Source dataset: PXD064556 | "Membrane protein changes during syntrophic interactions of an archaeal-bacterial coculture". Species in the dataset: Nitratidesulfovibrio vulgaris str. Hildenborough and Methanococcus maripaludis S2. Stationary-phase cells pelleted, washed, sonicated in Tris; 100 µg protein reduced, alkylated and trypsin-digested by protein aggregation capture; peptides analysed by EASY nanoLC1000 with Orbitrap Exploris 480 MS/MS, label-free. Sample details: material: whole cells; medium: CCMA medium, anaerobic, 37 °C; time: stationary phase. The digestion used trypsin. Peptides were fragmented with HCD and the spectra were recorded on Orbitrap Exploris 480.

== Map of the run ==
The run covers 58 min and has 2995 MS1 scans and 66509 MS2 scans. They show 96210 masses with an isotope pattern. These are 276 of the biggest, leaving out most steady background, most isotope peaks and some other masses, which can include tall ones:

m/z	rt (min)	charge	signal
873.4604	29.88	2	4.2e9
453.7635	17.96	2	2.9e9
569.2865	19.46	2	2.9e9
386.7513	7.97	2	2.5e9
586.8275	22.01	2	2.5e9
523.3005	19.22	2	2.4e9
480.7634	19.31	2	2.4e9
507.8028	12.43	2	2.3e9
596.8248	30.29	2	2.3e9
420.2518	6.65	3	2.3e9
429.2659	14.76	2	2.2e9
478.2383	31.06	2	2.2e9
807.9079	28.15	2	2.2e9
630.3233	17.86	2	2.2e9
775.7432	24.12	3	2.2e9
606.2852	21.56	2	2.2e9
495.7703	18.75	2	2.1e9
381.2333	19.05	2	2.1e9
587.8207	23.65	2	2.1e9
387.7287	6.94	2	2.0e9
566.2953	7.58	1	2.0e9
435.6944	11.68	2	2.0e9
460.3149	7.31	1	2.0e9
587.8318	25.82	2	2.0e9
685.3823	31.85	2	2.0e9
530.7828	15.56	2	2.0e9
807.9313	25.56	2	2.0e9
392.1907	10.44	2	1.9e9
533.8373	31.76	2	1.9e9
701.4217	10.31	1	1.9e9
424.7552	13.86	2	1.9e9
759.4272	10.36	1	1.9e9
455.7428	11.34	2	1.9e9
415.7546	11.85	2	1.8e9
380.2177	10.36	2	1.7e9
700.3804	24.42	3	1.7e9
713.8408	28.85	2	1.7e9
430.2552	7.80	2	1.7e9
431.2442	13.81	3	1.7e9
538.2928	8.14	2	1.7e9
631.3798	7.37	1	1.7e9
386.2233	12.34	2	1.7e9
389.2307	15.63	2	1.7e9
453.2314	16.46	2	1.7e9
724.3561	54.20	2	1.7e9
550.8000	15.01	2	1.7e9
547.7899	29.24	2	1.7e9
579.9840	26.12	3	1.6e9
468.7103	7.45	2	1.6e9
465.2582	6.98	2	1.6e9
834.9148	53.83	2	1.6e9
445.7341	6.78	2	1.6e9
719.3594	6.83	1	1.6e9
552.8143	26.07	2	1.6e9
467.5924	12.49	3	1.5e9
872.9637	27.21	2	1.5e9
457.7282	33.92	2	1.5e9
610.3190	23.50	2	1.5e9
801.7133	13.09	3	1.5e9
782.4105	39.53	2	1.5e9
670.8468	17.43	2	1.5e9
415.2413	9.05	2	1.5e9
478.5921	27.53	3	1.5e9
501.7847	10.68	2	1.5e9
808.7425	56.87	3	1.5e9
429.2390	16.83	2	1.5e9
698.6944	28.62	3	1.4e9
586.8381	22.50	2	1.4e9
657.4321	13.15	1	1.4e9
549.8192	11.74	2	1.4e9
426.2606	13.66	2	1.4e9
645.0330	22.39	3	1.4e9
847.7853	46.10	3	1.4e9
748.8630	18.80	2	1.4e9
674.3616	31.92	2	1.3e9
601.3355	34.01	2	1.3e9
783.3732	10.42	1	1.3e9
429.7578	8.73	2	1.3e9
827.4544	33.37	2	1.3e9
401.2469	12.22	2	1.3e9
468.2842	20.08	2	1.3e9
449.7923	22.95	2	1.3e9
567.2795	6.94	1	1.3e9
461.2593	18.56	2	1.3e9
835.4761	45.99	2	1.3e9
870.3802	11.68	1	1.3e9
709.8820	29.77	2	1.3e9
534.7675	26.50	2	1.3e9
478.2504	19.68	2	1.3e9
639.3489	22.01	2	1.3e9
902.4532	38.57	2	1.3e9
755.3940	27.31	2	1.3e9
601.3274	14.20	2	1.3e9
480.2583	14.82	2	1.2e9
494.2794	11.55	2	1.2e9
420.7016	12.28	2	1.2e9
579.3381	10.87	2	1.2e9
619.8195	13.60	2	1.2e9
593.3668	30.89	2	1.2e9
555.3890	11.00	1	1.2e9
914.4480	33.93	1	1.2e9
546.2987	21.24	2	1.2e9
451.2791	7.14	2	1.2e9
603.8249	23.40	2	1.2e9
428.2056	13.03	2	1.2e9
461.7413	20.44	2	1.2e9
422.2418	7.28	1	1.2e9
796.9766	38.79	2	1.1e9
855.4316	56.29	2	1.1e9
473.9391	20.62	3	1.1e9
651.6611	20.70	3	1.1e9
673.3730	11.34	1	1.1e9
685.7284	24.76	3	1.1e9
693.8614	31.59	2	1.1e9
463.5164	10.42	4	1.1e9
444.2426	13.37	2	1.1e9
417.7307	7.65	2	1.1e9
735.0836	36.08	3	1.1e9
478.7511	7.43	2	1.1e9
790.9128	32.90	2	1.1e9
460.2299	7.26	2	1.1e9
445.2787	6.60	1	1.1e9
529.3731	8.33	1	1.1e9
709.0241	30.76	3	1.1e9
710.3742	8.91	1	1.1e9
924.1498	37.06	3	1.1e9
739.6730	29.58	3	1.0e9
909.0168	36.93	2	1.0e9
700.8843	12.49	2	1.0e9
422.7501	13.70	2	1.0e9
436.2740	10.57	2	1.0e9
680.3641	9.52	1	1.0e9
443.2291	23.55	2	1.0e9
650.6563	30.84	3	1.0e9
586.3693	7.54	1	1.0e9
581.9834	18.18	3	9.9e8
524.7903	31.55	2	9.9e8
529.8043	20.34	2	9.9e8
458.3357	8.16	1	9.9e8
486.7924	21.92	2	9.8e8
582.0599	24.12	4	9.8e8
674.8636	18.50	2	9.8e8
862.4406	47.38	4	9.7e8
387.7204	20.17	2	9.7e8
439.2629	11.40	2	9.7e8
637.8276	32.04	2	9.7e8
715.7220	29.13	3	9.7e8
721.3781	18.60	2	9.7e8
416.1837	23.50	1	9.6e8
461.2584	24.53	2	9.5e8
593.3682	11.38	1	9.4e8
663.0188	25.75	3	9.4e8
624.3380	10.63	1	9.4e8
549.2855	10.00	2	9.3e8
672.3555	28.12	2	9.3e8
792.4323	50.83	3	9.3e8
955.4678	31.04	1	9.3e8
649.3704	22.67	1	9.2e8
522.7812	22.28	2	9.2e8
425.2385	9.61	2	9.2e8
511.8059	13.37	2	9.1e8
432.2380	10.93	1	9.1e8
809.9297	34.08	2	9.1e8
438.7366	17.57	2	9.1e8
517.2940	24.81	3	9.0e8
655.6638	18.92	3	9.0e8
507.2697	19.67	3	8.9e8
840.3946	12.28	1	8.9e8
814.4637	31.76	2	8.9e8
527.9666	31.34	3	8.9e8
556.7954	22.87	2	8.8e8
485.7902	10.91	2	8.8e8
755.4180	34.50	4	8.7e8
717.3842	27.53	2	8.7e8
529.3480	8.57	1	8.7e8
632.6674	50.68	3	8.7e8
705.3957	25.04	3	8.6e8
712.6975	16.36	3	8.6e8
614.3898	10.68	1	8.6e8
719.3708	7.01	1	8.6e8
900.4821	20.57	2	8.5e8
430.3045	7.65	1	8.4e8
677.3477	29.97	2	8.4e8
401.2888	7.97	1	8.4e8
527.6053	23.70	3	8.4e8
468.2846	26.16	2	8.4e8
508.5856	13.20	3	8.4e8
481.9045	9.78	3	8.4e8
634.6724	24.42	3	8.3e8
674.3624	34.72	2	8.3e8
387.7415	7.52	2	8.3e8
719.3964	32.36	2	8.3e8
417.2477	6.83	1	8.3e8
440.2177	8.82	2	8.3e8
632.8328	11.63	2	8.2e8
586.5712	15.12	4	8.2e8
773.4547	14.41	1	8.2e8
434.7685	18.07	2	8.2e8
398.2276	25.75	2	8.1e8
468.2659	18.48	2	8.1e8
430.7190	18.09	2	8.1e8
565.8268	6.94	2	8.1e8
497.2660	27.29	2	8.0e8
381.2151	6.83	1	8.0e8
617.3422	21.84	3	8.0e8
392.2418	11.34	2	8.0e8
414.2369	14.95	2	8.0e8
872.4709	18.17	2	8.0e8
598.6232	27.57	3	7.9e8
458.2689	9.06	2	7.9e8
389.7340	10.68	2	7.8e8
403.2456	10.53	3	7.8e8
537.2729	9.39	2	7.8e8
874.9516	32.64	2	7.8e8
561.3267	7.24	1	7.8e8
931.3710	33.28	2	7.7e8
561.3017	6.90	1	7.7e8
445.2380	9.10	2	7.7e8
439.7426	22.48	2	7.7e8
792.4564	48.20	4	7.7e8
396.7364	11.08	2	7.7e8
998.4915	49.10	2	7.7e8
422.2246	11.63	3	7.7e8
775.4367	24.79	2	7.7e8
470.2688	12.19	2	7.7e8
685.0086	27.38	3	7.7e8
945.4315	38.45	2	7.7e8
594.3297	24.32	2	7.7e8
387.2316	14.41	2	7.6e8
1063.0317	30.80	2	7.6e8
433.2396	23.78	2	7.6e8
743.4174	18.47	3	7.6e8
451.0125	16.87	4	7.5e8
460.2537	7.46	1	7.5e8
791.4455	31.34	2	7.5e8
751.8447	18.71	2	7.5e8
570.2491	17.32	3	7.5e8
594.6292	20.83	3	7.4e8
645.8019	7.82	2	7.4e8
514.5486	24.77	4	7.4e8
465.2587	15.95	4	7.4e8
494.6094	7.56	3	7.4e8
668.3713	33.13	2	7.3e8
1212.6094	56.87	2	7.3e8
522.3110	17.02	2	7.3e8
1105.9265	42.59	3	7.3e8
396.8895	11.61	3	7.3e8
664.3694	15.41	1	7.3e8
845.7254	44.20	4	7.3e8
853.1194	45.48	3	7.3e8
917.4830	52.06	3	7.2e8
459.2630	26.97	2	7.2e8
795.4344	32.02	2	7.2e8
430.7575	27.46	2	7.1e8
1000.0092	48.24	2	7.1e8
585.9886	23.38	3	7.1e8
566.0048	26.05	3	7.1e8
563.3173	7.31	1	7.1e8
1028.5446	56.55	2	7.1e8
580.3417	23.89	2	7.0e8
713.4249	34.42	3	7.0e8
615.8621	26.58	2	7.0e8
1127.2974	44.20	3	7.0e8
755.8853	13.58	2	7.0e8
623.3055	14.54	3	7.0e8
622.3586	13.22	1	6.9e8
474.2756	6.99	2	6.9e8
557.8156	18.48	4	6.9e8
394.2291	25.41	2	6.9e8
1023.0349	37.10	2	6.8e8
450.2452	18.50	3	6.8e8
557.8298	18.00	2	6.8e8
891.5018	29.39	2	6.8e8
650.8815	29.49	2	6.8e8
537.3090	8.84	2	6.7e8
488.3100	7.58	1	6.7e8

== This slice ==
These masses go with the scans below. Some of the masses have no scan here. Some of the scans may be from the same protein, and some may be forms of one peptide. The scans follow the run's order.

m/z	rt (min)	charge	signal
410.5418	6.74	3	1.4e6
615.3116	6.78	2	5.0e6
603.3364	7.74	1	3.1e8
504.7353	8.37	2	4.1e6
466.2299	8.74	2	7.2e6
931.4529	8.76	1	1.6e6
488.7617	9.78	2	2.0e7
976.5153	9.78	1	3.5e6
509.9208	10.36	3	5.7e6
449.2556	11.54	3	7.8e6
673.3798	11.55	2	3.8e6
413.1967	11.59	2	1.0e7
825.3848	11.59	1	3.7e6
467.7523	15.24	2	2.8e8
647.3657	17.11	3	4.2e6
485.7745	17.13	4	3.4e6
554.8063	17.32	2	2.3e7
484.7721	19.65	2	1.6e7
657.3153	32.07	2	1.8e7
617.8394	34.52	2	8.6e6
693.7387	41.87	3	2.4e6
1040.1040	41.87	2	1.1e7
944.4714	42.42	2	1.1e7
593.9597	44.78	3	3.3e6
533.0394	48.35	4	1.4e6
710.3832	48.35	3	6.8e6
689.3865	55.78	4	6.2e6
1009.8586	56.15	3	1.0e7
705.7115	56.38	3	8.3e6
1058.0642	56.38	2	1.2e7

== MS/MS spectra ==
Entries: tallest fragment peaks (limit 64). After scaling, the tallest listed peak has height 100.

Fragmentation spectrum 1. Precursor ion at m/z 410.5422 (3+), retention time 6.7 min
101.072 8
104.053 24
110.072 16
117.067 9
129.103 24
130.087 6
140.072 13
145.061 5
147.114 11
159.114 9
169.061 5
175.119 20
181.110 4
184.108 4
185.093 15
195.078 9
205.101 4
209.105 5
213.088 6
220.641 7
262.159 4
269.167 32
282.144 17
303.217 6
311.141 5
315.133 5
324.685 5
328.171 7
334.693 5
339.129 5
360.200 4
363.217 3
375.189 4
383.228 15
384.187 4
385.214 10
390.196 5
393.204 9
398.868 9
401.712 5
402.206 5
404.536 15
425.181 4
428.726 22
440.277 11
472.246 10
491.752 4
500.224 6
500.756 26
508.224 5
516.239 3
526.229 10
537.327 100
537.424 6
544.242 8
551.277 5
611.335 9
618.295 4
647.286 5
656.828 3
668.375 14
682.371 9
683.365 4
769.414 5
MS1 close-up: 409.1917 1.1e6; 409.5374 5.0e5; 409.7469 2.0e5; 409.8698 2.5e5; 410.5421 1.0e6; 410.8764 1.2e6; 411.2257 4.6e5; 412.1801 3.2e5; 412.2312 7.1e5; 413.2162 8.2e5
Peak annotations:
  175.119 y1
  303.217 y2
  440.277 y3
  220.641 y3²⁺
  537.327 y4
  269.167 y4²⁺
  668.375 y5
  334.693 y5²⁺
  769.414 y6
  385.214 y6²⁺
  428.726 y7²⁺
  472.246 y8²⁺
  500.756 y9²⁺
  551.277 y10²⁺
  491.752 y9-H2O²⁺
  213.088 b2-NH3
  544.242 b6-H2O
  101.072 a1
  404.536 p-H2O³⁺
  117.067 int GS-CO
  145.061 int GS
  363.217 int PHK
  104.053 imm. M
  110.072 imm. H
Candidate sequences:
  QTGSSTMPHKR - 0.99
Protein: Adenylosuccinate lyase (purB, Q6LYM0, Methanococcus maripaludis)

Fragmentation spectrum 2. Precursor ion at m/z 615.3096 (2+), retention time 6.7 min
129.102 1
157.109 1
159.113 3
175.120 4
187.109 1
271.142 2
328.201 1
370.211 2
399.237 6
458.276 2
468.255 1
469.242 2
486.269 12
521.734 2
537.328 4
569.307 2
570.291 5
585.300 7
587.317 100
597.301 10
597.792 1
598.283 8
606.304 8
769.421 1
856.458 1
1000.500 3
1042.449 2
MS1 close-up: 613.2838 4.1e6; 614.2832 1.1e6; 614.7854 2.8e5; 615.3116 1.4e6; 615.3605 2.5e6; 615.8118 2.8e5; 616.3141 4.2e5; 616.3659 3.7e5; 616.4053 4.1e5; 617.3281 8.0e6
The same neutral mass as scan 1, at another charge and at about the same time. The peaks in common include that scan's y1, y4 and y6.
Peak annotations:
  175.120 y1
  537.328 y4
  769.421 y6
  856.458 y7
  1000.500 y9
  157.109 y1-H2O
  606.304 p-H2O²⁺
Candidate sequences:
  QTGSSTMPHKR - 0.90
Protein: Adenylosuccinate lyase (purB, Q6LYM0, Methanococcus maripaludis)

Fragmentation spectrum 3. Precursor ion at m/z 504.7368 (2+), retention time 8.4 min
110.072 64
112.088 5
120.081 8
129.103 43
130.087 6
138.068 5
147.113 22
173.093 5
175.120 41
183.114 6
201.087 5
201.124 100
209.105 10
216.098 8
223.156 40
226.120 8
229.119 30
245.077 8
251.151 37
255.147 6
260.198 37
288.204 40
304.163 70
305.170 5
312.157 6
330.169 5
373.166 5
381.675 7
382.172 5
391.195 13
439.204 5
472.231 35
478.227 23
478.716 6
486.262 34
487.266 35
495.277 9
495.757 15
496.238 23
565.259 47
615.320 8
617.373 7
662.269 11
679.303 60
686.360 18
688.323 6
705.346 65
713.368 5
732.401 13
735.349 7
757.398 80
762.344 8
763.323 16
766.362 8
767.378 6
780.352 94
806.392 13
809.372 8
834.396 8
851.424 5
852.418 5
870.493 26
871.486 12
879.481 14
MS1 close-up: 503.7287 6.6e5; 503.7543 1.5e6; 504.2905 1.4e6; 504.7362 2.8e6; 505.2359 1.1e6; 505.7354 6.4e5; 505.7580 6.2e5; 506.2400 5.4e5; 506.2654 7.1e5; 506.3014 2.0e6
Peak annotations:
  175.120 y1
  304.163 y2
  391.195 y3
  478.227 y4
  565.259 y5
  679.303 y6
  780.352 y7
  229.119 b2
  330.169 b3
  762.344 y7-H2O
  763.323 y7-NH3
  381.675 y7-H2O²⁺
  312.157 b3-H2O
  201.124 a2
  112.088 imm. R-NH3
Candidate sequences:
  DLTNSSSER - 0.99
Protein: Adenylosuccinate lyase (purB, Q6LYM0, Methanococcus maripaludis)

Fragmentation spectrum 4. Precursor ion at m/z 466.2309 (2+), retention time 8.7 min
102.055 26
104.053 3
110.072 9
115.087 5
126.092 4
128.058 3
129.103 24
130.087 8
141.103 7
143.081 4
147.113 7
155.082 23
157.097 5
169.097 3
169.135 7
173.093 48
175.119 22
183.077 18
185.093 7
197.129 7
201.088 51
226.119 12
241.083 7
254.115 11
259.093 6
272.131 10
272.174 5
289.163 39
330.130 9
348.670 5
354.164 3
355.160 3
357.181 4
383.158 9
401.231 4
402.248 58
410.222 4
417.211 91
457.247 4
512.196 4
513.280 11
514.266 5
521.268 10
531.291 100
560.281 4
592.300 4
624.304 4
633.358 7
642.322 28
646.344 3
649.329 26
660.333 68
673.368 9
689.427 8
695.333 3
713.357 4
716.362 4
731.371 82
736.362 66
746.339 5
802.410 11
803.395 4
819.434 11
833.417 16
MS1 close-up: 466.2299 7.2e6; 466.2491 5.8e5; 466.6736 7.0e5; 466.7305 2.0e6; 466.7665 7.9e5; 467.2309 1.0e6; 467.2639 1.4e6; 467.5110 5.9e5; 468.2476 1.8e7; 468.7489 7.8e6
Peak annotations:
  175.119 y1
  289.163 y2
  402.248 y3
  531.291 y4
  660.333 y5
  731.371 y6
  802.410 y7
  201.088 b2
  513.280 y4-H2O
  514.266 y4-NH3
  642.322 y5-H2O
  713.357 y6-H2O
  357.181 y6-H2O²⁺
  183.077 b2-H2O
  254.115 b3-H2O
  383.158 b4-H2O
  512.196 b5-H2O
  102.055 a1
  173.093 a2
  115.087 int AA-CO
  143.081 int AA
  241.083 int EE-H2O
  259.093 int EE
  330.130 int AEE
Candidate sequences:
  EAAEEINR - 0.99
Protein: Adenylosuccinate lyase (purB, Q6LYM0, Methanococcus maripaludis)

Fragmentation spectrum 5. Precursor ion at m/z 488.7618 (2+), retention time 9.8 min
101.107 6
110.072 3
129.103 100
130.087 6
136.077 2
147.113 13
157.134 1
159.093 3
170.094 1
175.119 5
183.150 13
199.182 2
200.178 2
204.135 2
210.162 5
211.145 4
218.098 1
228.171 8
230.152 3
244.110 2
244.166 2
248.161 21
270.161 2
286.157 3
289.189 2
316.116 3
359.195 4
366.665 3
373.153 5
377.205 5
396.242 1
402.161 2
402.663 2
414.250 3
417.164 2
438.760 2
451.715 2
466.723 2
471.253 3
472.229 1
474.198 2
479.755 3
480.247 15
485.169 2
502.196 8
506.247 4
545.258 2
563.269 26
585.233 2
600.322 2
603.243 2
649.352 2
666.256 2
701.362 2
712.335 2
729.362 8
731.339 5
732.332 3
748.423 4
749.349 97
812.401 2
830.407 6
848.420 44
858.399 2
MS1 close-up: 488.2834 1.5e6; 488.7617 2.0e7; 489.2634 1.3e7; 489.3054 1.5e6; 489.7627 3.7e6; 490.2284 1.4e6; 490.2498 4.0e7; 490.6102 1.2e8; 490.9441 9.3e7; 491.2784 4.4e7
Peak annotations:
  147.113 y1
  248.161 y2
  377.205 y3
  506.247 y4
  563.269 y5
  749.349 y6
  848.420 y7
  228.171 b2
  414.250 b3
  600.322 b5
  729.362 b6
  830.407 b7
  129.103 y1-H2O
  130.087 y1-NH3
  230.152 y2-H2O
  359.195 y3-H2O
  545.258 y5-H2O
  731.339 y6-H2O
  366.665 y6-NH3²⁺
  210.162 b2-H2O
  211.145 b2-NH3
  396.242 b3-H2O
  712.335 b6-NH3
  812.401 b7-H2O
  101.107 a1
  200.178 a2
  701.362 a6
  479.755 p-H2O²⁺
  480.247 p-NH3²⁺
  244.110 int WG
  286.157 int VW
  316.116 int GEE
  373.153 int WGE
  417.164 int GEET
  502.196 int WGEE
  159.093 imm. W
Candidate sequences:
  KVWGEETK - 0.99
Protein: Adenylosuccinate lyase (purB, Q6LYM0, Methanococcus maripaludis)

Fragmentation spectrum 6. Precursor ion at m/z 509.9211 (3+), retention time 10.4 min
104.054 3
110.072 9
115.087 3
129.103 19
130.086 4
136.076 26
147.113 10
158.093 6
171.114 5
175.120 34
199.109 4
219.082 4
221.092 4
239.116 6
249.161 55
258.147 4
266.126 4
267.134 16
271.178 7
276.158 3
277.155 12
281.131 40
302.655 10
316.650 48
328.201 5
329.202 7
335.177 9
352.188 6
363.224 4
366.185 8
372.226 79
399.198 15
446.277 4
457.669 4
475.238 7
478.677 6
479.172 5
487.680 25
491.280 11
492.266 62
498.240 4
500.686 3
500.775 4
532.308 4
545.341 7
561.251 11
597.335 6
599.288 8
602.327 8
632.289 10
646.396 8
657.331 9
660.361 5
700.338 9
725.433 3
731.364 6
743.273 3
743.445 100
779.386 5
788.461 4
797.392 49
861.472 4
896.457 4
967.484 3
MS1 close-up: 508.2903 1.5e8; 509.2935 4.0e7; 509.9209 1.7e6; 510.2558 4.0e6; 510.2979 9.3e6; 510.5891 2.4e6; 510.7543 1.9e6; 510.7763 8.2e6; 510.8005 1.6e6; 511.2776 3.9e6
Peak annotations:
  147.113 y1
  335.177 y3
  498.240 y4
  599.288 y5
  700.338 y6
  797.392 y7
  399.198 y7²⁺
  896.457 y8
  967.484 y9
  239.116 b2
  561.251 b5
  281.131 b5²⁺
  632.289 b6
  316.650 b6²⁺
  731.364 b7
  366.185 b7²⁺
  129.103 y1-H2O
  130.086 y1-NH3
  779.386 y7-H2O
  475.238 y9-H2O²⁺
  104.054 imm. M
  110.072 imm. H
  136.076 imm. Y
Candidate sequences:
  THGQHAVPTTYGMK - 0.99
Protein: Adenylosuccinate lyase (purB, Q6LYM0, Methanococcus maripaludis)

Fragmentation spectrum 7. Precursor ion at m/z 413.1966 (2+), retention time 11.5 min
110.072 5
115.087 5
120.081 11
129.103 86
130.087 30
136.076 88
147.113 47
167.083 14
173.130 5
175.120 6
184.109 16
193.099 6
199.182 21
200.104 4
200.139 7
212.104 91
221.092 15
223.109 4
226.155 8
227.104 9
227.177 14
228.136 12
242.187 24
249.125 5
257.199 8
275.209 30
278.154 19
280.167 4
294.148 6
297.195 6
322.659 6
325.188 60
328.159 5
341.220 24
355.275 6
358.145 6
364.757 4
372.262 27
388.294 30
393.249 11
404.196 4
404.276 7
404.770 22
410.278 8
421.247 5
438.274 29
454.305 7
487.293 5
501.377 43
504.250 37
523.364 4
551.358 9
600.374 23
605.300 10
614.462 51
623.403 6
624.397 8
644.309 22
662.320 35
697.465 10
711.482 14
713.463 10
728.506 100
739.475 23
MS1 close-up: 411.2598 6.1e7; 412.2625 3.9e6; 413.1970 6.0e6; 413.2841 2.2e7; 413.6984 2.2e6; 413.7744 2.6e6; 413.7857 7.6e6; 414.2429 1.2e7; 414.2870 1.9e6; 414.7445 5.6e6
Peak annotations:
  147.113 y1
  278.154 y2
  504.250 y4
  605.300 y5
  662.320 y6
  221.092 b2
  129.103 y1-H2O
  130.087 y1-NH3
  644.309 y6-H2O
  322.659 y6-H2O²⁺
  193.099 a2
  294.148 a3
  358.145 int PEM
  136.076 imm. Y
Candidate sequences:
  YGTPEMK - 0.99
Protein: Adenylosuccinate lyase (purB, Q6LYM0, Methanococcus maripaludis)
Apparently also in the isolation window: PNIILKK, 2+, precursor 413.28. Ions: b2 212.104, y2 275.209, b3 325.188, y3 388.294, b4 438.274, y4 501.377, b5 551.358, y5 614.462, y6 728.506

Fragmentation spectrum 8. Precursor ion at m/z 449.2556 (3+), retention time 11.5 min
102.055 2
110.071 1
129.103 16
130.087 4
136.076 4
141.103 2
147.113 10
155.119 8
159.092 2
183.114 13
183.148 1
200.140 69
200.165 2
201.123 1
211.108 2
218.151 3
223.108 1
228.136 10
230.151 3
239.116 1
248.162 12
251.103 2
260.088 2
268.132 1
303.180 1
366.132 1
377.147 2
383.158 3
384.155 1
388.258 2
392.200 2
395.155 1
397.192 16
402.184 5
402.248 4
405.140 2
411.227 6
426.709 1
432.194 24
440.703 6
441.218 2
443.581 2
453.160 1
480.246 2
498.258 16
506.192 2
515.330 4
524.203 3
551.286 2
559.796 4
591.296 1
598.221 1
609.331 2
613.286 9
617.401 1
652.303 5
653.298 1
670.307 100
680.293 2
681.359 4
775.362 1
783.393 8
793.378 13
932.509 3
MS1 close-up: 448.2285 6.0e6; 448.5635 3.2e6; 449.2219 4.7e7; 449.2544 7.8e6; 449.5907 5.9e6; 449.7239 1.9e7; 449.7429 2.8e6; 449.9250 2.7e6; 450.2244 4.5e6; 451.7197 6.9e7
Relative to scan 5, the neutral mass is about 369.24 Da heavier. The peaks in common include that scan's y1. Moved by the same mass: that scan's y2 to 617.401 (y5 here), y5 to 932.509 (y8 here).
Peak annotations:
  147.113 y1
  388.258 y3
  617.401 y5
  932.509 y8
  559.796 y9²⁺
  609.331 y10²⁺
  129.103 y1-H2O
  130.087 y1-NH3
  551.286 y9-NH3²⁺
  443.581 p-NH3³⁺
  102.055 imm. E
  159.092 imm. W
Candidate sequences:
  KVWGEETKLQK - 0.90
Protein: Adenylosuccinate lyase (purB, Q6LYM0, Methanococcus maripaludis)
Apparently also in the isolation window: NLGDSYTK, 2+, precursor 449.22. Ions: b2 228.136, y2 248.162, y3 411.227, y4 498.258, y5 613.286, y6 670.307, y7 783.393

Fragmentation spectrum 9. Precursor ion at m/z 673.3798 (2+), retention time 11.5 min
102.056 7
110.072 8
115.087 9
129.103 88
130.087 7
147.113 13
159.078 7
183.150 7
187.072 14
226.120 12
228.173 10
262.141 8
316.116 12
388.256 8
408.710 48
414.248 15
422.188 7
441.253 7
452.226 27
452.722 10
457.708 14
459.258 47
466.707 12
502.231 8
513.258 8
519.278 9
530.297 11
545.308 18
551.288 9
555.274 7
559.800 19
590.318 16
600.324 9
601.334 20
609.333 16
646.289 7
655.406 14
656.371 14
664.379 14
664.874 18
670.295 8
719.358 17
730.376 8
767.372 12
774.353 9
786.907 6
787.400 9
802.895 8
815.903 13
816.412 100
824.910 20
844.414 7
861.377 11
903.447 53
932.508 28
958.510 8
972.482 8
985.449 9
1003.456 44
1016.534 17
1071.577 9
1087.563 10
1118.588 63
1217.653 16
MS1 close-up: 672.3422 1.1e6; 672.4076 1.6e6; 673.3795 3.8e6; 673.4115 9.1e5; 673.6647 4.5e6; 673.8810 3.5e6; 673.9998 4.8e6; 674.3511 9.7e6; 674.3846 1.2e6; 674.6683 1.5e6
Same neutral mass as scan 8, at another charge and at about the same time. Shared peaks include that scan's y1, y3, y8, y9²⁺ and y10²⁺.
Peak annotations:
  147.113 y1
  388.256 y3
  932.508 y8
  1118.588 y9
  559.800 y9²⁺
  1217.653 y10
  609.333 y10²⁺
  228.173 b2
  414.248 b3
  600.324 b5
  958.510 b8
  1071.577 b9
  129.103 y1-H2O
  130.087 y1-NH3
  551.288 y9-NH3²⁺
  664.379 p-H2O²⁺
  664.874 p-NH3²⁺
  102.056 imm. E
Candidate sequences:
  KVWGEETKLQK - 0.99
Protein: Adenylosuccinate lyase (purB, Q6LYM0, Methanococcus maripaludis)
Apparently also in the isolation window: ADEMKAQSAALSPEAKEDK, 3+, precursor 673.66. Ions: b2 187.072, y2 262.141, b3 316.116, y4 519.278, y5 590.318, b6 646.289, y6 719.358, b7 774.353, y7 816.412, b8 861.377, y8 903.447, b10 1003.456, y9 1016.534, y10 1087.563

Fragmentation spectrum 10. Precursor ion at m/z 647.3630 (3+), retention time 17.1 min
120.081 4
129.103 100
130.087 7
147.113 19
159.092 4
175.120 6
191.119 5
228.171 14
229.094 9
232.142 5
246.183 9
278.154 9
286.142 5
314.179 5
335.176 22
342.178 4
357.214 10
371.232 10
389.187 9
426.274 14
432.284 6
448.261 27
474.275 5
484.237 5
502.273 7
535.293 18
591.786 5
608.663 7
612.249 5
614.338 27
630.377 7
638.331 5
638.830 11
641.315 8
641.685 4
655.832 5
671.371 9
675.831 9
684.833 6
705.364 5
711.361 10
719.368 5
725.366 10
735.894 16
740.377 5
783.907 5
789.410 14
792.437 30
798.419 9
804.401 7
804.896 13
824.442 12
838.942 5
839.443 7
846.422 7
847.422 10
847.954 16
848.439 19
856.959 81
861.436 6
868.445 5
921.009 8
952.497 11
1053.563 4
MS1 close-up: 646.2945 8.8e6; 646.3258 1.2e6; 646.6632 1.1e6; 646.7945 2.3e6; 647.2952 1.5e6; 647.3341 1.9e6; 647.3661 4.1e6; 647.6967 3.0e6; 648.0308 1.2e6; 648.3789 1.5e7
Peak annotations:
  147.113 y1
  246.183 y2
  432.284 y4
  671.371 y12²⁺
  735.894 y13²⁺
  792.437 y14²⁺
  856.959 y15²⁺
  921.009 y16²⁺
  614.338 y16³⁺
  228.171 b2
  357.214 b3
  655.832 b11²⁺
  705.364 b12²⁺
  798.419 b14²⁺
  847.954 b15²⁺
  129.103 y1-H2O
  130.087 y1-NH3
  848.439 y15-NH3²⁺
  789.410 b14-H2O²⁺
  838.942 b15-H2O²⁺
  839.443 b15-NH3²⁺
  641.685 p-NH3³⁺
  371.232 int KEI
Candidate sequences:
  VKEIEMATRHDVVSVVK - 0.99
Protein: Adenylosuccinate lyase (purB, Q6LYM0, Methanococcus maripaludis)
Apparently also in the isolation window: GGNIQLNLHDGR, 2+, precursor 647.34. Ions: y1 175.120, b3 229.094, y2 232.142, b4 342.178, y6 711.361, y7 824.442, y8 952.497

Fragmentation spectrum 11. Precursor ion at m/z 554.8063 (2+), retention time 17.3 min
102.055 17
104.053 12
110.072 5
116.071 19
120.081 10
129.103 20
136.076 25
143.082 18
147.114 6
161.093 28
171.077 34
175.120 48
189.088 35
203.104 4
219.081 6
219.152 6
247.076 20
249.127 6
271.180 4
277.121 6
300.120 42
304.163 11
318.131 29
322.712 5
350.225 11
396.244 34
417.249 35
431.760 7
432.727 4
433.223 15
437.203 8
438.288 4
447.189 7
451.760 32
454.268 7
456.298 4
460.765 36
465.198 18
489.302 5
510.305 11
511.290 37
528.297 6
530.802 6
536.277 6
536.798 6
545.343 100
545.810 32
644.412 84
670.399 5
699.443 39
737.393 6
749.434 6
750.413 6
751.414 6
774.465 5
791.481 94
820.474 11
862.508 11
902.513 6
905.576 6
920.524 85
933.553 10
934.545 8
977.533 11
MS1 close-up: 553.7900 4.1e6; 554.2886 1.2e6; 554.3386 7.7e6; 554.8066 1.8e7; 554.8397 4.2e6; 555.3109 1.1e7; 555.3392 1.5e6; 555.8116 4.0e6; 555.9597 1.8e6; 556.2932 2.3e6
Peak annotations:
  175.120 y1
  304.163 y2
  417.249 y3
  545.343 y4
  644.412 y5
  322.712 y5²⁺
  791.481 y6
  396.244 y6²⁺
  920.524 y7
  460.765 y7²⁺
  511.290 y8²⁺
  189.088 b2
  318.131 b3
  465.198 b4
  902.513 y7-H2O
  451.760 y7-H2O²⁺
  171.077 b2-H2O
  300.120 b3-H2O
  447.189 b4-H2O
  161.093 a2
  437.203 a4
  249.127 int EF-CO
  277.121 int EF
  102.055 imm. E
  120.081 imm. F
Candidate sequences:
  STEFVKLER - 0.99
Protein: Adenylosuccinate lyase (purB, Q6LYM0, Methanococcus maripaludis)
Apparently also in the isolation window: APLRDPVALR, 2+, precursor 554.34. Ions: b4 438.288, b7 749.434, b8 820.474, b9 933.553

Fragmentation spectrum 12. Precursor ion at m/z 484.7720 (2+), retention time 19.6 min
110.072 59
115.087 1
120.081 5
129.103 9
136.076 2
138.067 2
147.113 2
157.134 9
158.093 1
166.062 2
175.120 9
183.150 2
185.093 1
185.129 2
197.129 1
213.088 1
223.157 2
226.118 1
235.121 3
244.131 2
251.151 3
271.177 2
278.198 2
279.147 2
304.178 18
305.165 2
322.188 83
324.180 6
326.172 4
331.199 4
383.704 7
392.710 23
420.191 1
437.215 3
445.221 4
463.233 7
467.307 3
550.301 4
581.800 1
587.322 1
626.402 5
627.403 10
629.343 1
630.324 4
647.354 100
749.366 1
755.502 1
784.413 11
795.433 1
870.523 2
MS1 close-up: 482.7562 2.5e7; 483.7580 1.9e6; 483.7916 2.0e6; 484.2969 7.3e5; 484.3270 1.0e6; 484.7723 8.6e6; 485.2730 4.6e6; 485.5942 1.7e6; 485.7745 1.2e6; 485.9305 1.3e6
Peak annotations:
  175.120 y1
  437.215 y3
  550.301 y4
  784.413 y6
  392.710 y6²⁺
  185.129 b2
  322.188 b3
  647.354 b6
  324.180 b6²⁺
  158.093 y1-NH3
  305.165 y2-NH3
  420.191 y3-NH3
  630.324 y5-NH3
  383.704 y6-H2O²⁺
  304.178 b3-H2O
  629.343 b6-H2O
  157.134 a2
  223.157 int IH-CO
  235.121 int HP
  251.151 int IH
  326.172 int PID
  463.233 int HPID
  110.072 imm. H
  120.081 imm. F
Candidate sequences:
  AIHPIDFR - 0.99
Protein: Adenylosuccinate lyase (purB, Q6LYM0, Methanococcus maripaludis)

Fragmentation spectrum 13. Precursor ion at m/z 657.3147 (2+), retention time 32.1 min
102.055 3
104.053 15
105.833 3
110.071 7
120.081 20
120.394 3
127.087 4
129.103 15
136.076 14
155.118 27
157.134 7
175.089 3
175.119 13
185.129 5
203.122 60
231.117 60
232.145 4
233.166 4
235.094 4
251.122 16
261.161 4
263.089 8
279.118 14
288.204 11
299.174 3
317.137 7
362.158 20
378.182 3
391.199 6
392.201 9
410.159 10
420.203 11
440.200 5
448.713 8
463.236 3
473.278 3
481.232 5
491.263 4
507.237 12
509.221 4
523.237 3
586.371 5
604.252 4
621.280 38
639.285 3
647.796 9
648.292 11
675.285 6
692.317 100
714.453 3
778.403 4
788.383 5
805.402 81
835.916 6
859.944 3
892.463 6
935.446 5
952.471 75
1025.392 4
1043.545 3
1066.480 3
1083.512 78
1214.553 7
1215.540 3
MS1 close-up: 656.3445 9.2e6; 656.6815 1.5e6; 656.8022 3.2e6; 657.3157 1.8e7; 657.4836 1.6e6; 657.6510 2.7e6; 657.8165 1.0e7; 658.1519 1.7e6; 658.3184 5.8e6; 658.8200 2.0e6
Peak annotations:
  175.119 y1
  232.145 y2
  420.203 y4
  507.237 y5
  621.280 y6
  692.317 y7
  805.402 y8
  952.471 y9
  1083.512 y10
  1214.553 y11
  231.117 b2
  362.158 b3
  604.252 y6-NH3
  675.285 y7-NH3
  935.446 y9-NH3
  1066.480 y10-NH3
  203.122 a2
  157.134 int LA-CO
  185.129 int LA
  233.166 int FL-CO
  235.094 int MM-CO
  251.122 int MF-CO
  261.161 int FL
  263.089 int MM
  279.118 int MF
  299.174 int LAN
  392.201 int MFL
  410.159 int MMF
  463.236 int MFLA
  104.053 imm. M
  120.081 imm. F
Candidate sequences:
  VMMFLANSGMGR - 0.99
Protein: Adenylosuccinate lyase (purB, Q6LYM0, Methanococcus maripaludis)

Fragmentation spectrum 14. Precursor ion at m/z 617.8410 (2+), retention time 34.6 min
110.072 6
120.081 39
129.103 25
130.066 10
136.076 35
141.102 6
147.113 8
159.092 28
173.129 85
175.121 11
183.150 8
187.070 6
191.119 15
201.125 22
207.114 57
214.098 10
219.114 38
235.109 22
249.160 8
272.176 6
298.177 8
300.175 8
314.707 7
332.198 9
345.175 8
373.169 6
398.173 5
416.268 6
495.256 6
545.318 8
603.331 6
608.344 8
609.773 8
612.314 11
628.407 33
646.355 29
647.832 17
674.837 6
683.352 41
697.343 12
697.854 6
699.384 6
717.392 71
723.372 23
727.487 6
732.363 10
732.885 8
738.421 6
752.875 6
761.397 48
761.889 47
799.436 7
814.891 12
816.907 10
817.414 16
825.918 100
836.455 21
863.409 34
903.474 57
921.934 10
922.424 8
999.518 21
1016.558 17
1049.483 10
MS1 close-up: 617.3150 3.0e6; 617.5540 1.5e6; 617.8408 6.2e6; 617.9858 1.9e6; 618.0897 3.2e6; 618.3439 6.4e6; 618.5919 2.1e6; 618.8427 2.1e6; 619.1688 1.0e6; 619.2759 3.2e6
Peak annotations:
  175.121 y1
  416.268 y3
  646.355 y5
  717.392 y6
  903.474 y7
  1016.558 y8
  219.114 b2
  332.198 b3
  699.384 y6-H2O
  191.119 a2
  120.081 imm. F
  159.092 imm. W
Candidate sequences:
  FALWATEIQR - 0.90
Protein: Adenylosuccinate lyase (purB, Q6LYM0, Methanococcus maripaludis)

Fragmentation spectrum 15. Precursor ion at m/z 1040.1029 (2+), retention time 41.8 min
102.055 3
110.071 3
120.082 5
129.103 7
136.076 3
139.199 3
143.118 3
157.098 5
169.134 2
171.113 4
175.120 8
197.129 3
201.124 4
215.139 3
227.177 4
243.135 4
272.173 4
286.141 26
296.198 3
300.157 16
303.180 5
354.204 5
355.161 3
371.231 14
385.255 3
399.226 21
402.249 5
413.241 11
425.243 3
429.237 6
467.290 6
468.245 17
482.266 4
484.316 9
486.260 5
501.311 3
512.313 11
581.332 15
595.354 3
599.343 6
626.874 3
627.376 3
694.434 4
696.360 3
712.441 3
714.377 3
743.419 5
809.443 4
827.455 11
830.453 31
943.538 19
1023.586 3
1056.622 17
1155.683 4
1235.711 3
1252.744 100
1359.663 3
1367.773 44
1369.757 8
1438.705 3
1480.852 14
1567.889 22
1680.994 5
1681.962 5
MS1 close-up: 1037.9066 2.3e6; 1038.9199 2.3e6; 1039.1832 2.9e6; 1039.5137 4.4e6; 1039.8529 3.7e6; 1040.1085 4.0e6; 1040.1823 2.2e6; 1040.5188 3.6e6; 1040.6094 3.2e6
Peak annotations:
  175.120 y1
  303.180 y2
  402.249 y3
  743.419 y6
  830.453 y7
  943.538 y8
  1056.622 y9
  1155.683 y10
  1252.744 y11
  626.874 y11²⁺
  1367.773 y12
  1480.852 y13
  1567.889 y14
  157.098 b2
  286.141 b3
  399.226 b4
  512.313 b5
  599.343 b6
  827.455 b8
  1023.586 b10
  1235.711 y11-NH3
  581.332 b6-H2O
  809.443 b8-H2O
  129.103 a2
  371.231 a4
  484.316 a5
  169.134 int PV-CO
  197.129 int PV
  201.124 int LS
  215.139 int EI-CO
  227.177 int IL
  243.135 int EI
  300.157 int GEI
  413.241 int GEIL
  425.243 int LDPV
  429.237 int LSLD
  102.055 imm. E
  627.376 y11²⁺ isotope
Candidate sequences:
  VGEILSLDPVLISNQVVQR - 0.99
Protein: Adenylosuccinate lyase (purB, Q6LYM0, Methanococcus maripaludis)

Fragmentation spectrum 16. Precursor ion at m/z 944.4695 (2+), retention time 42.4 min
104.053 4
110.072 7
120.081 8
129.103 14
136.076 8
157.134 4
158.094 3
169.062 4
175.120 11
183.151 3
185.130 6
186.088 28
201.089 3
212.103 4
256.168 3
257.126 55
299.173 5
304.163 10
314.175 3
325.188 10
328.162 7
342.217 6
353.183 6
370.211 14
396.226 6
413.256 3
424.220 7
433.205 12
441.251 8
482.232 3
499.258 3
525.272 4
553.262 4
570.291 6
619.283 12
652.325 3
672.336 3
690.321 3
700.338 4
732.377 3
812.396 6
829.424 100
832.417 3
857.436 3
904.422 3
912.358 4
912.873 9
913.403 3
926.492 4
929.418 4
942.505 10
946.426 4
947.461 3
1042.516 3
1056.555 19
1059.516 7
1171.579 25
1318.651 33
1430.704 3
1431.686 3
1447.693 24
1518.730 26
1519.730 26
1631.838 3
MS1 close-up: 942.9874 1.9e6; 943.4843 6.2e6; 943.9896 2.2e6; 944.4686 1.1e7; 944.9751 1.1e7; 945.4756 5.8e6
Peak annotations:
  175.120 y1
  304.163 y2
  433.205 y3
  619.283 y4
  732.377 y5
  829.424 y6
  942.505 y7
  1056.555 y8
  1171.579 y9
  1318.651 y10
  1447.693 y11
  1518.730 y12
  186.088 b2
  257.126 b3
  370.211 b4
  441.251 b5
  570.291 b6
  946.426 b9
  1059.516 b10
  812.396 y6-NH3
  169.062 b2-NH3
  353.183 b4-NH3
  424.220 b5-NH3
  553.262 b6-NH3
  700.338 b7-NH3
  158.094 a2
  342.217 a4
  413.256 a5
  157.134 int AL-CO
  185.130 int AL
  201.089 int AE
  256.168 int ALA
  299.173 int NAL
  314.175 int LAE
  325.188 int NIP
  120.081 imm. F
  1519.730 y12 isotope
Candidate sequences:
  ANALAEFDNIPLWEER - 0.99
Protein: Adenylosuccinate lyase (purB, Q6LYM0, Methanococcus maripaludis)

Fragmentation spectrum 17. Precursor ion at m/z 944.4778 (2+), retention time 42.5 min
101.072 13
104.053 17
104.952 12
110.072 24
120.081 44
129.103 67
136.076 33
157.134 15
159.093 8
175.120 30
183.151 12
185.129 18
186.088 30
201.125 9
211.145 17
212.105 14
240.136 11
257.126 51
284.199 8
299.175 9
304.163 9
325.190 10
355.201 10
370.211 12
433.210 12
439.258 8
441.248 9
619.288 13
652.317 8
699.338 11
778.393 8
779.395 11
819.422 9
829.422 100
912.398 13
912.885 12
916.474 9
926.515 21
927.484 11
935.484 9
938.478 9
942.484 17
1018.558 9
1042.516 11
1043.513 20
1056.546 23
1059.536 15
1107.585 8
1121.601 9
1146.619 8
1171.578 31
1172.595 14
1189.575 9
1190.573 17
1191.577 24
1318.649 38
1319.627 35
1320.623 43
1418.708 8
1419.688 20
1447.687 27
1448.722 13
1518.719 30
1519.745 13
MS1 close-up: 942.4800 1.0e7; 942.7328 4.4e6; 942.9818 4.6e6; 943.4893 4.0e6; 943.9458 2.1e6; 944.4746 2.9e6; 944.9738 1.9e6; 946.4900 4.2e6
Same precursor as scan 16 and at about the same time. Shared peaks include that scan's y3, y4, y6, y8, y9, y10, y11 and y12.
Peak annotations:
  175.120 y1
  304.163 y2
  433.210 y3
  619.288 y4
  829.422 y6
  1056.546 y8
  1171.578 y9
  1318.649 y10
  1447.687 y11
  1518.719 y12
  186.088 b2
  257.126 b3
  370.211 b4
  441.248 b5
  299.175 int NAL
  325.190 int NIP
  120.081 imm. F
  159.093 imm. W
Candidate sequences:
  ANALAEFDNIPLWEER - 0.90
Protein: Adenylosuccinate lyase (purB, Q6LYM0, Methanococcus maripaludis)

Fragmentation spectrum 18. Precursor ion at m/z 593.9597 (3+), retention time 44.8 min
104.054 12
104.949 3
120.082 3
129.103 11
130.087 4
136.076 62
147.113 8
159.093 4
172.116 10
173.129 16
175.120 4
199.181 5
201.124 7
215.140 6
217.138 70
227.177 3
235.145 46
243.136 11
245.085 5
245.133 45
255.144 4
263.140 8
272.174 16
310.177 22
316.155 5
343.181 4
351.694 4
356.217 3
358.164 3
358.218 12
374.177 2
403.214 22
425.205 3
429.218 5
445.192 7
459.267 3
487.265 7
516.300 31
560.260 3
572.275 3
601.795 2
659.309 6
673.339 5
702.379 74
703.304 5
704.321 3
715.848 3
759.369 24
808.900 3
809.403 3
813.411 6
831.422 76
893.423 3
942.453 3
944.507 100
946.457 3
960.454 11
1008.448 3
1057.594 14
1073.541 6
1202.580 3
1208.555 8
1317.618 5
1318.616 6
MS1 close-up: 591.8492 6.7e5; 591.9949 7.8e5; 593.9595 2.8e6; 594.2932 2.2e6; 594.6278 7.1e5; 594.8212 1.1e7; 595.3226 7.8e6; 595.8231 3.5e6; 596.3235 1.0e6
Peak annotations:
  147.113 y1
  310.177 y2
  425.205 y3
  572.275 y4
  960.454 y7
  1073.541 y8
  1202.580 y9
  601.795 y9²⁺
  1317.618 y10
  659.309 y10²⁺
  715.848 y11²⁺
  759.369 y12²⁺
  808.900 y13²⁺
  263.140 b2
  129.103 y1-H2O
  130.087 y1-NH3
  942.453 y7-H2O
  245.133 b2-H2O
  235.145 a2
  173.129 int SL-CO
  201.124 int SL
  215.140 int EI-CO
  243.136 int EI
  358.164 int LDE
  445.192 int SLDE
  104.054 imm. M
  120.082 imm. F
  136.076 imm. Y
  809.403 y13²⁺ isotope
  1318.616 y10 isotope
Candidate sequences:
  YVSLDEIEKMFDYK - 0.99
Protein: Adenylosuccinate lyase (purB, Q6LYM0, Methanococcus maripaludis)
Apparently also in the isolation window: MLLEWIMPR, 2+, precursor 594.82. Ions: y1 175.120, y2 272.174, b3 358.218, y3 403.214, y4 516.300, b5 673.339, y5 702.379, y6 831.422, y7 944.507, y8 1057.594

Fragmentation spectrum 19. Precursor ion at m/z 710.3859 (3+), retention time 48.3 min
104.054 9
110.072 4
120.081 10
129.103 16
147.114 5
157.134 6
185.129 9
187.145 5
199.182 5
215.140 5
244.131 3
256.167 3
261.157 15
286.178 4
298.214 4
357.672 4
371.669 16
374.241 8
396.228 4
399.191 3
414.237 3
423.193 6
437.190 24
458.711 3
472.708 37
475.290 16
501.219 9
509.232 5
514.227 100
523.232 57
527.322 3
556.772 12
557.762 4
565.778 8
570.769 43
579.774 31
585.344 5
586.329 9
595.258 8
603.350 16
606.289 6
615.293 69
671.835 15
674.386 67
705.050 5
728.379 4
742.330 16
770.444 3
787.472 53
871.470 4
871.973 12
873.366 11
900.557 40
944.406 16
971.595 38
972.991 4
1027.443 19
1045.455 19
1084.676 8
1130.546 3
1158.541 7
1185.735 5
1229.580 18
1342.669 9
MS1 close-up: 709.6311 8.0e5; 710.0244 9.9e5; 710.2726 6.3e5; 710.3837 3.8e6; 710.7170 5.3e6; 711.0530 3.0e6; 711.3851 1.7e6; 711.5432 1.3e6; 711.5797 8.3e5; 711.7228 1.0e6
Peak annotations:
  147.114 y1
  261.157 y2
  374.241 y3
  475.290 y4
  603.350 y5
  674.386 y6
  787.472 y7
  900.557 y8
  971.595 y9
  1084.676 y10
  1185.735 y11
  595.258 b5
  742.330 b6
  371.669 b6²⁺
  873.366 b7
  437.190 b7²⁺
  944.406 b8
  472.708 b8²⁺
  1045.455 b9
  523.232 b9²⁺
  1158.541 b10
  579.774 b10²⁺
  1229.580 b11
  615.293 b11²⁺
  1342.669 b12
  671.835 b12²⁺
  728.379 b13²⁺
  129.103 y1-H2O
  244.131 y2-NH3
  585.344 y5-H2O
  770.444 y7-NH3
  1027.443 b9-H2O
  514.227 b9-H2O²⁺
  570.769 b10-H2O²⁺
  606.289 b11-H2O²⁺
  1130.546 a10
  157.134 int LA-CO
  185.129 int LA
  187.145 int TL-CO
  215.140 int TL
  286.178 int ATL
  298.214 int LAL
  414.237 int IAQT
  104.054 imm. M
  110.072 imm. H
  120.081 imm. F
Candidate sequences:
  DRHGEFMATLALIAQTLNK - 0.99
Protein: Adenylosuccinate lyase (purB, Q6LYM0, Methanococcus maripaludis)

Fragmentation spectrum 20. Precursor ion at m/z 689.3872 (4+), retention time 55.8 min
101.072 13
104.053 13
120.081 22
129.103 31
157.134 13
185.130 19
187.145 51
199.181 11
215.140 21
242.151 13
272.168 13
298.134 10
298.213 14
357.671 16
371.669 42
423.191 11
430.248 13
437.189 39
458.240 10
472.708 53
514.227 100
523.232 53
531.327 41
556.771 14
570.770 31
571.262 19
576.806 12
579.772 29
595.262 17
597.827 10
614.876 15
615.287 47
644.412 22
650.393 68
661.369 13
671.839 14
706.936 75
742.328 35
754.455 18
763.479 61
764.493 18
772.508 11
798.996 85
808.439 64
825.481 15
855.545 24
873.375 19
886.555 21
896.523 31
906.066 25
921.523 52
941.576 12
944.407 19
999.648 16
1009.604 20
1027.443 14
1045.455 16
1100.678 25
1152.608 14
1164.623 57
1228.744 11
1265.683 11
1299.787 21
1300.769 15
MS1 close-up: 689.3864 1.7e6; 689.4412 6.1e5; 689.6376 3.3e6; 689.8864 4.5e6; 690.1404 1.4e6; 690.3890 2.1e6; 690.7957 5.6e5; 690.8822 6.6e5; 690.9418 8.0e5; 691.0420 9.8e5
Compared with scan 19, this peptide measures about 625.38 Da heavier. Shared peaks include scan 19's b7²⁺, b8, b8²⁺, b9, b9²⁺, b10²⁺, b11²⁺ and b12²⁺. Moved by the same mass: that scan's y1 to 772.508 (y7 here), y2 to 886.555 (y8 here), y4 to 1100.678 (y10 here), y5 to 1228.744 (y11 here), y6 to 1299.787 (y12 here).
Peak annotations:
  531.327 y5
  644.412 y6
  772.508 y7
  886.555 y8
  1100.678 y10
  1228.744 y11
  614.876 y11²⁺
  1299.787 y12
  650.393 y12²⁺
  706.936 y13²⁺
  763.479 y14²⁺
  798.996 y15²⁺
  855.545 y16²⁺
  906.066 y17²⁺
  941.576 y18²⁺
  595.262 b5
  298.134 b5²⁺
  742.328 b6
  371.669 b6²⁺
  873.375 b7
  437.189 b7²⁺
  944.407 b8
  472.708 b8²⁺
  1045.455 b9
  523.232 b9²⁺
  579.772 b10²⁺
  615.287 b11²⁺
  671.839 b12²⁺
  1027.443 b9-H2O
  514.227 b9-H2O²⁺
  570.770 b10-H2O²⁺
  571.262 b10-NH3²⁺
  157.134 int LA-CO
  185.130 int LA
  187.145 int TL-CO
  215.140 int TL
  298.213 int LAL
  101.072 imm. Q
  104.053 imm. M
  120.081 imm. F
Candidate sequences:
  DRHGEFMATLALIAQTLNKIGVTVR - 0.99
Protein: Adenylosuccinate lyase (purB, Q6LYM0, Methanococcus maripaludis)

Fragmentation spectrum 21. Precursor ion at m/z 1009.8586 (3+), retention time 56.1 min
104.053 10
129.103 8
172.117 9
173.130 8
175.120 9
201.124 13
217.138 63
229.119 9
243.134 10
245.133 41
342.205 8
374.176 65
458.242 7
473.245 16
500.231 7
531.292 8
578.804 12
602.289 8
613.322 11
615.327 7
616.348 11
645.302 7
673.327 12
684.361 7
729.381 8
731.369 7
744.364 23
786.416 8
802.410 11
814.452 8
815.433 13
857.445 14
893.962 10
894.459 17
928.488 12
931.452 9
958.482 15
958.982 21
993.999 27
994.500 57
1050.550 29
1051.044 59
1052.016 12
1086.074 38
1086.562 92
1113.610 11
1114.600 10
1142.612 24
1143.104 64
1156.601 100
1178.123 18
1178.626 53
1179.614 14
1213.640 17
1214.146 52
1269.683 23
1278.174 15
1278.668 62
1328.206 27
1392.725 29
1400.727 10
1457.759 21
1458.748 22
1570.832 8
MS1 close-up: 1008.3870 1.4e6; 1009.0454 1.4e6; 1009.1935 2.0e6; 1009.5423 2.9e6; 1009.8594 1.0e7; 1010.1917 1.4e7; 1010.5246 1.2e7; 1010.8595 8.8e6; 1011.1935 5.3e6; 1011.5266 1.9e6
Compared with scan 4, this peptide measures about 2096.11 Da heavier. The peaks in common include that scan's y1, y4, y6 and y7.
Peak annotations:
  175.120 y1
  531.292 y4
  731.369 y6
  802.410 y7
  931.452 y8
  1156.601 y10
  578.804 y10²⁺
  1269.683 y11
  1400.727 y12
  1457.759 y13
  729.381 y13²⁺
  893.962 y16²⁺
  958.482 y17²⁺
  993.999 y18²⁺
  1050.550 y19²⁺
  1142.612 y21²⁺
  1178.123 y22²⁺
  1213.640 y23²⁺
  245.133 b2
  374.176 b3
  473.245 b4
  602.289 b5
  673.327 b6
  744.364 b7
  857.445 b8
  928.488 b9
  217.138 a2
  201.124 int EV-CO
  229.119 int EV
  243.134 int LE
  342.205 int LEV
  104.053 imm. M
  894.459 y16²⁺ isotope
  958.982 y17²⁺ isotope
  994.500 y18²⁺ isotope
  1051.044 y19²⁺ isotope
  1143.104 y21²⁺ isotope
Candidate sequences:
  MLEVEAALALAESELGMIPKEAAEEINR - 0.99
Protein: Adenylosuccinate lyase (purB, Q6LYM0, Methanococcus maripaludis)

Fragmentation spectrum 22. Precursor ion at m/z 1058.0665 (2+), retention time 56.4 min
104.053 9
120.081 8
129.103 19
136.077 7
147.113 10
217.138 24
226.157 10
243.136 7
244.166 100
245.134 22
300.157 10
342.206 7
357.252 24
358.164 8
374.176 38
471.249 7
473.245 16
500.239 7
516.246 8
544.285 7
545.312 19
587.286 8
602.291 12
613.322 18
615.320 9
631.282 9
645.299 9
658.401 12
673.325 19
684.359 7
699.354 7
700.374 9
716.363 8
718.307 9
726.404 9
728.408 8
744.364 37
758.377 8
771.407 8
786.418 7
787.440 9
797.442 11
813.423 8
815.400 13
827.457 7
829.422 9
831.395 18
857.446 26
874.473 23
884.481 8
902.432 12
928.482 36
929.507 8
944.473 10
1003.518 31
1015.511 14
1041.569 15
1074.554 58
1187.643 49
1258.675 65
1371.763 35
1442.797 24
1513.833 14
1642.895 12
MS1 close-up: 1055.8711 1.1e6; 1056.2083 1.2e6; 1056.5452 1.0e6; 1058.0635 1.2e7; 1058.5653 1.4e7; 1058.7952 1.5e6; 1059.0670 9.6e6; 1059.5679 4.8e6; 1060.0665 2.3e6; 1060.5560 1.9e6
Against scan 21, the neutral mass is about 912.44 Da lighter. Recurring here: that scan's b2, b3, b4, b5, b6, b7, b8 and b9. Moved by the same mass: that scan's y10 to 244.166 (y2 here), y11 to 357.252 (y3 here), y13 to 545.312 (y5 here).
Peak annotations:
  147.113 y1
  244.166 y2
  357.252 y3
  545.312 y5
  658.401 y6
  787.440 y7
  874.473 y8
  1003.518 y9
  1074.554 y10
  1187.643 y11
  1258.675 y12
  1371.763 y13
  1442.797 y14
  1513.833 y15
  1642.895 y16
  245.134 b2
  374.176 b3
  473.245 b4
  602.291 b5
  673.325 b6
  744.364 b7
  857.446 b8
  928.482 b9
  1041.569 b10
  129.103 y1-H2O
  226.157 y2-H2O
  813.423 y16-NH3²⁺
  217.138 a2
  716.363 a7
  243.136 int LE
  300.157 int VEA
  342.206 int LEV
  358.164 int EVE
  471.249 int LEVE
  104.053 imm. M
Candidate sequences:
  MLEVEAALALAESELGMIPK - 0.99
Protein: Adenylosuccinate lyase (purB, Q6LYM0, Methanococcus maripaludis)

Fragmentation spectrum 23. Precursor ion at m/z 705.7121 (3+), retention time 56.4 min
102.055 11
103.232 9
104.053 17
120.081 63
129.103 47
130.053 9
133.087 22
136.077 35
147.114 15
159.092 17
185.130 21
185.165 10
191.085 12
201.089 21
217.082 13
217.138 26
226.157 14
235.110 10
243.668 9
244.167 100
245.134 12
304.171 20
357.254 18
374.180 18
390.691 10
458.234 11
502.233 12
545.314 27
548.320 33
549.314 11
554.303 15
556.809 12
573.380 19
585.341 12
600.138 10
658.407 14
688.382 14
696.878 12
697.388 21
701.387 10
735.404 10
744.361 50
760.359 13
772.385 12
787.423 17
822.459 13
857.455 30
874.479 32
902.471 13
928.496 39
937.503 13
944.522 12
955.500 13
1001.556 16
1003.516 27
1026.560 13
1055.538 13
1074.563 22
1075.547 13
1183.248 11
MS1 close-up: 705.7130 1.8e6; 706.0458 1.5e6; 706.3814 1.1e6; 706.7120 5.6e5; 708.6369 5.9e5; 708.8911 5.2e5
Same neutral mass as scan 22, in a different charge state and at about the same time. Shared peaks include scan 22's y2, y3, y5, y6, y7, y8, y9 and y10.
Peak annotations:
  147.114 y1
  244.167 y2
  357.254 y3
  545.314 y5
  658.407 y6
  787.423 y7
  874.479 y8
  1003.516 y9
  1074.563 y10
  245.134 b2
  374.180 b3
  744.361 b7
  857.455 b8
  928.496 b9
  129.103 y1-H2O
  226.157 y2-H2O
  217.138 a2
  102.055 imm. E
  104.053 imm. M
Candidate sequences:
  MLEVEAALALAESELGMIPK - 0.99
Protein: Adenylosuccinate lyase (purB, Q6LYM0, Methanococcus maripaludis)

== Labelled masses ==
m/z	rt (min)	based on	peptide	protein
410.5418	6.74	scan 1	QTGSSTMPHKR	purB
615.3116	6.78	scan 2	QTGSSTMPHKR	purB
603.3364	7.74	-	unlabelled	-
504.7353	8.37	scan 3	DLTNSSSER	purB
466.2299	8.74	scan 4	EAAEEINR	purB
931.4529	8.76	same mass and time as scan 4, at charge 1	EAAEEINR	purB
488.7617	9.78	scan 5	KVWGEETK	purB
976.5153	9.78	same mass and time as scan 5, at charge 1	KVWGEETK	purB
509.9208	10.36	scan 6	THGQHAVPTTYGMK	purB
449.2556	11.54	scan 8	KVWGEETKLQK	purB
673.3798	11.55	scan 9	KVWGEETKLQK	purB
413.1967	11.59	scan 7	YGTPEMK	purB
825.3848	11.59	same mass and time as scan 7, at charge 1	YGTPEMK	purB
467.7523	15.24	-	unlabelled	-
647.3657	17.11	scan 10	VKEIEMATRHDVVSVVK	purB
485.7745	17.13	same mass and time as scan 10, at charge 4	VKEIEMATRHDVVSVVK	purB
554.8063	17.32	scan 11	STEFVKLER	purB
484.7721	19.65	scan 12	AIHPIDFR	purB
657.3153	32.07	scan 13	VMMFLANSGMGR	purB
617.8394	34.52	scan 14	FALWATEIQR	purB
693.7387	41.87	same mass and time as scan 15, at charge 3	VGEILSLDPVLISNQVVQR	purB
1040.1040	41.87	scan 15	VGEILSLDPVLISNQVVQR	purB
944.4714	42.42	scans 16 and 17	ANALAEFDNIPLWEER	purB
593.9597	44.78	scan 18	YVSLDEIEKMFDYK	purB
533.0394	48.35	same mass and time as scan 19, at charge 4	DRHGEFMATLALIAQTLNK	purB
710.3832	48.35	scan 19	DRHGEFMATLALIAQTLNK	purB
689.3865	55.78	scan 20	DRHGEFMATLALIAQTLNKIGVTVR	purB
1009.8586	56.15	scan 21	MLEVEAALALAESELGMIPKEAAEEINR	purB
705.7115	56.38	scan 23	MLEVEAALALAESELGMIPK	purB
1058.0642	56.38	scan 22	MLEVEAALALAESELGMIPK	purB

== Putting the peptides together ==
- Scans 1, 2, 3, 4, 5, 6, 7, 8, 9, 10, 11, 12, 13, 14, 15, 16, 17, 18, 19, 20, 21, 22 and 23: 19 peptides of Adenylosuccinate lyase (purB, Q6LYM0, Methanococcus maripaludis). These scans cover residues 2-55, 58-83, 149-172, 210-253, 272-282, 299-323, 370-381 and 415-428 of its 449 residues.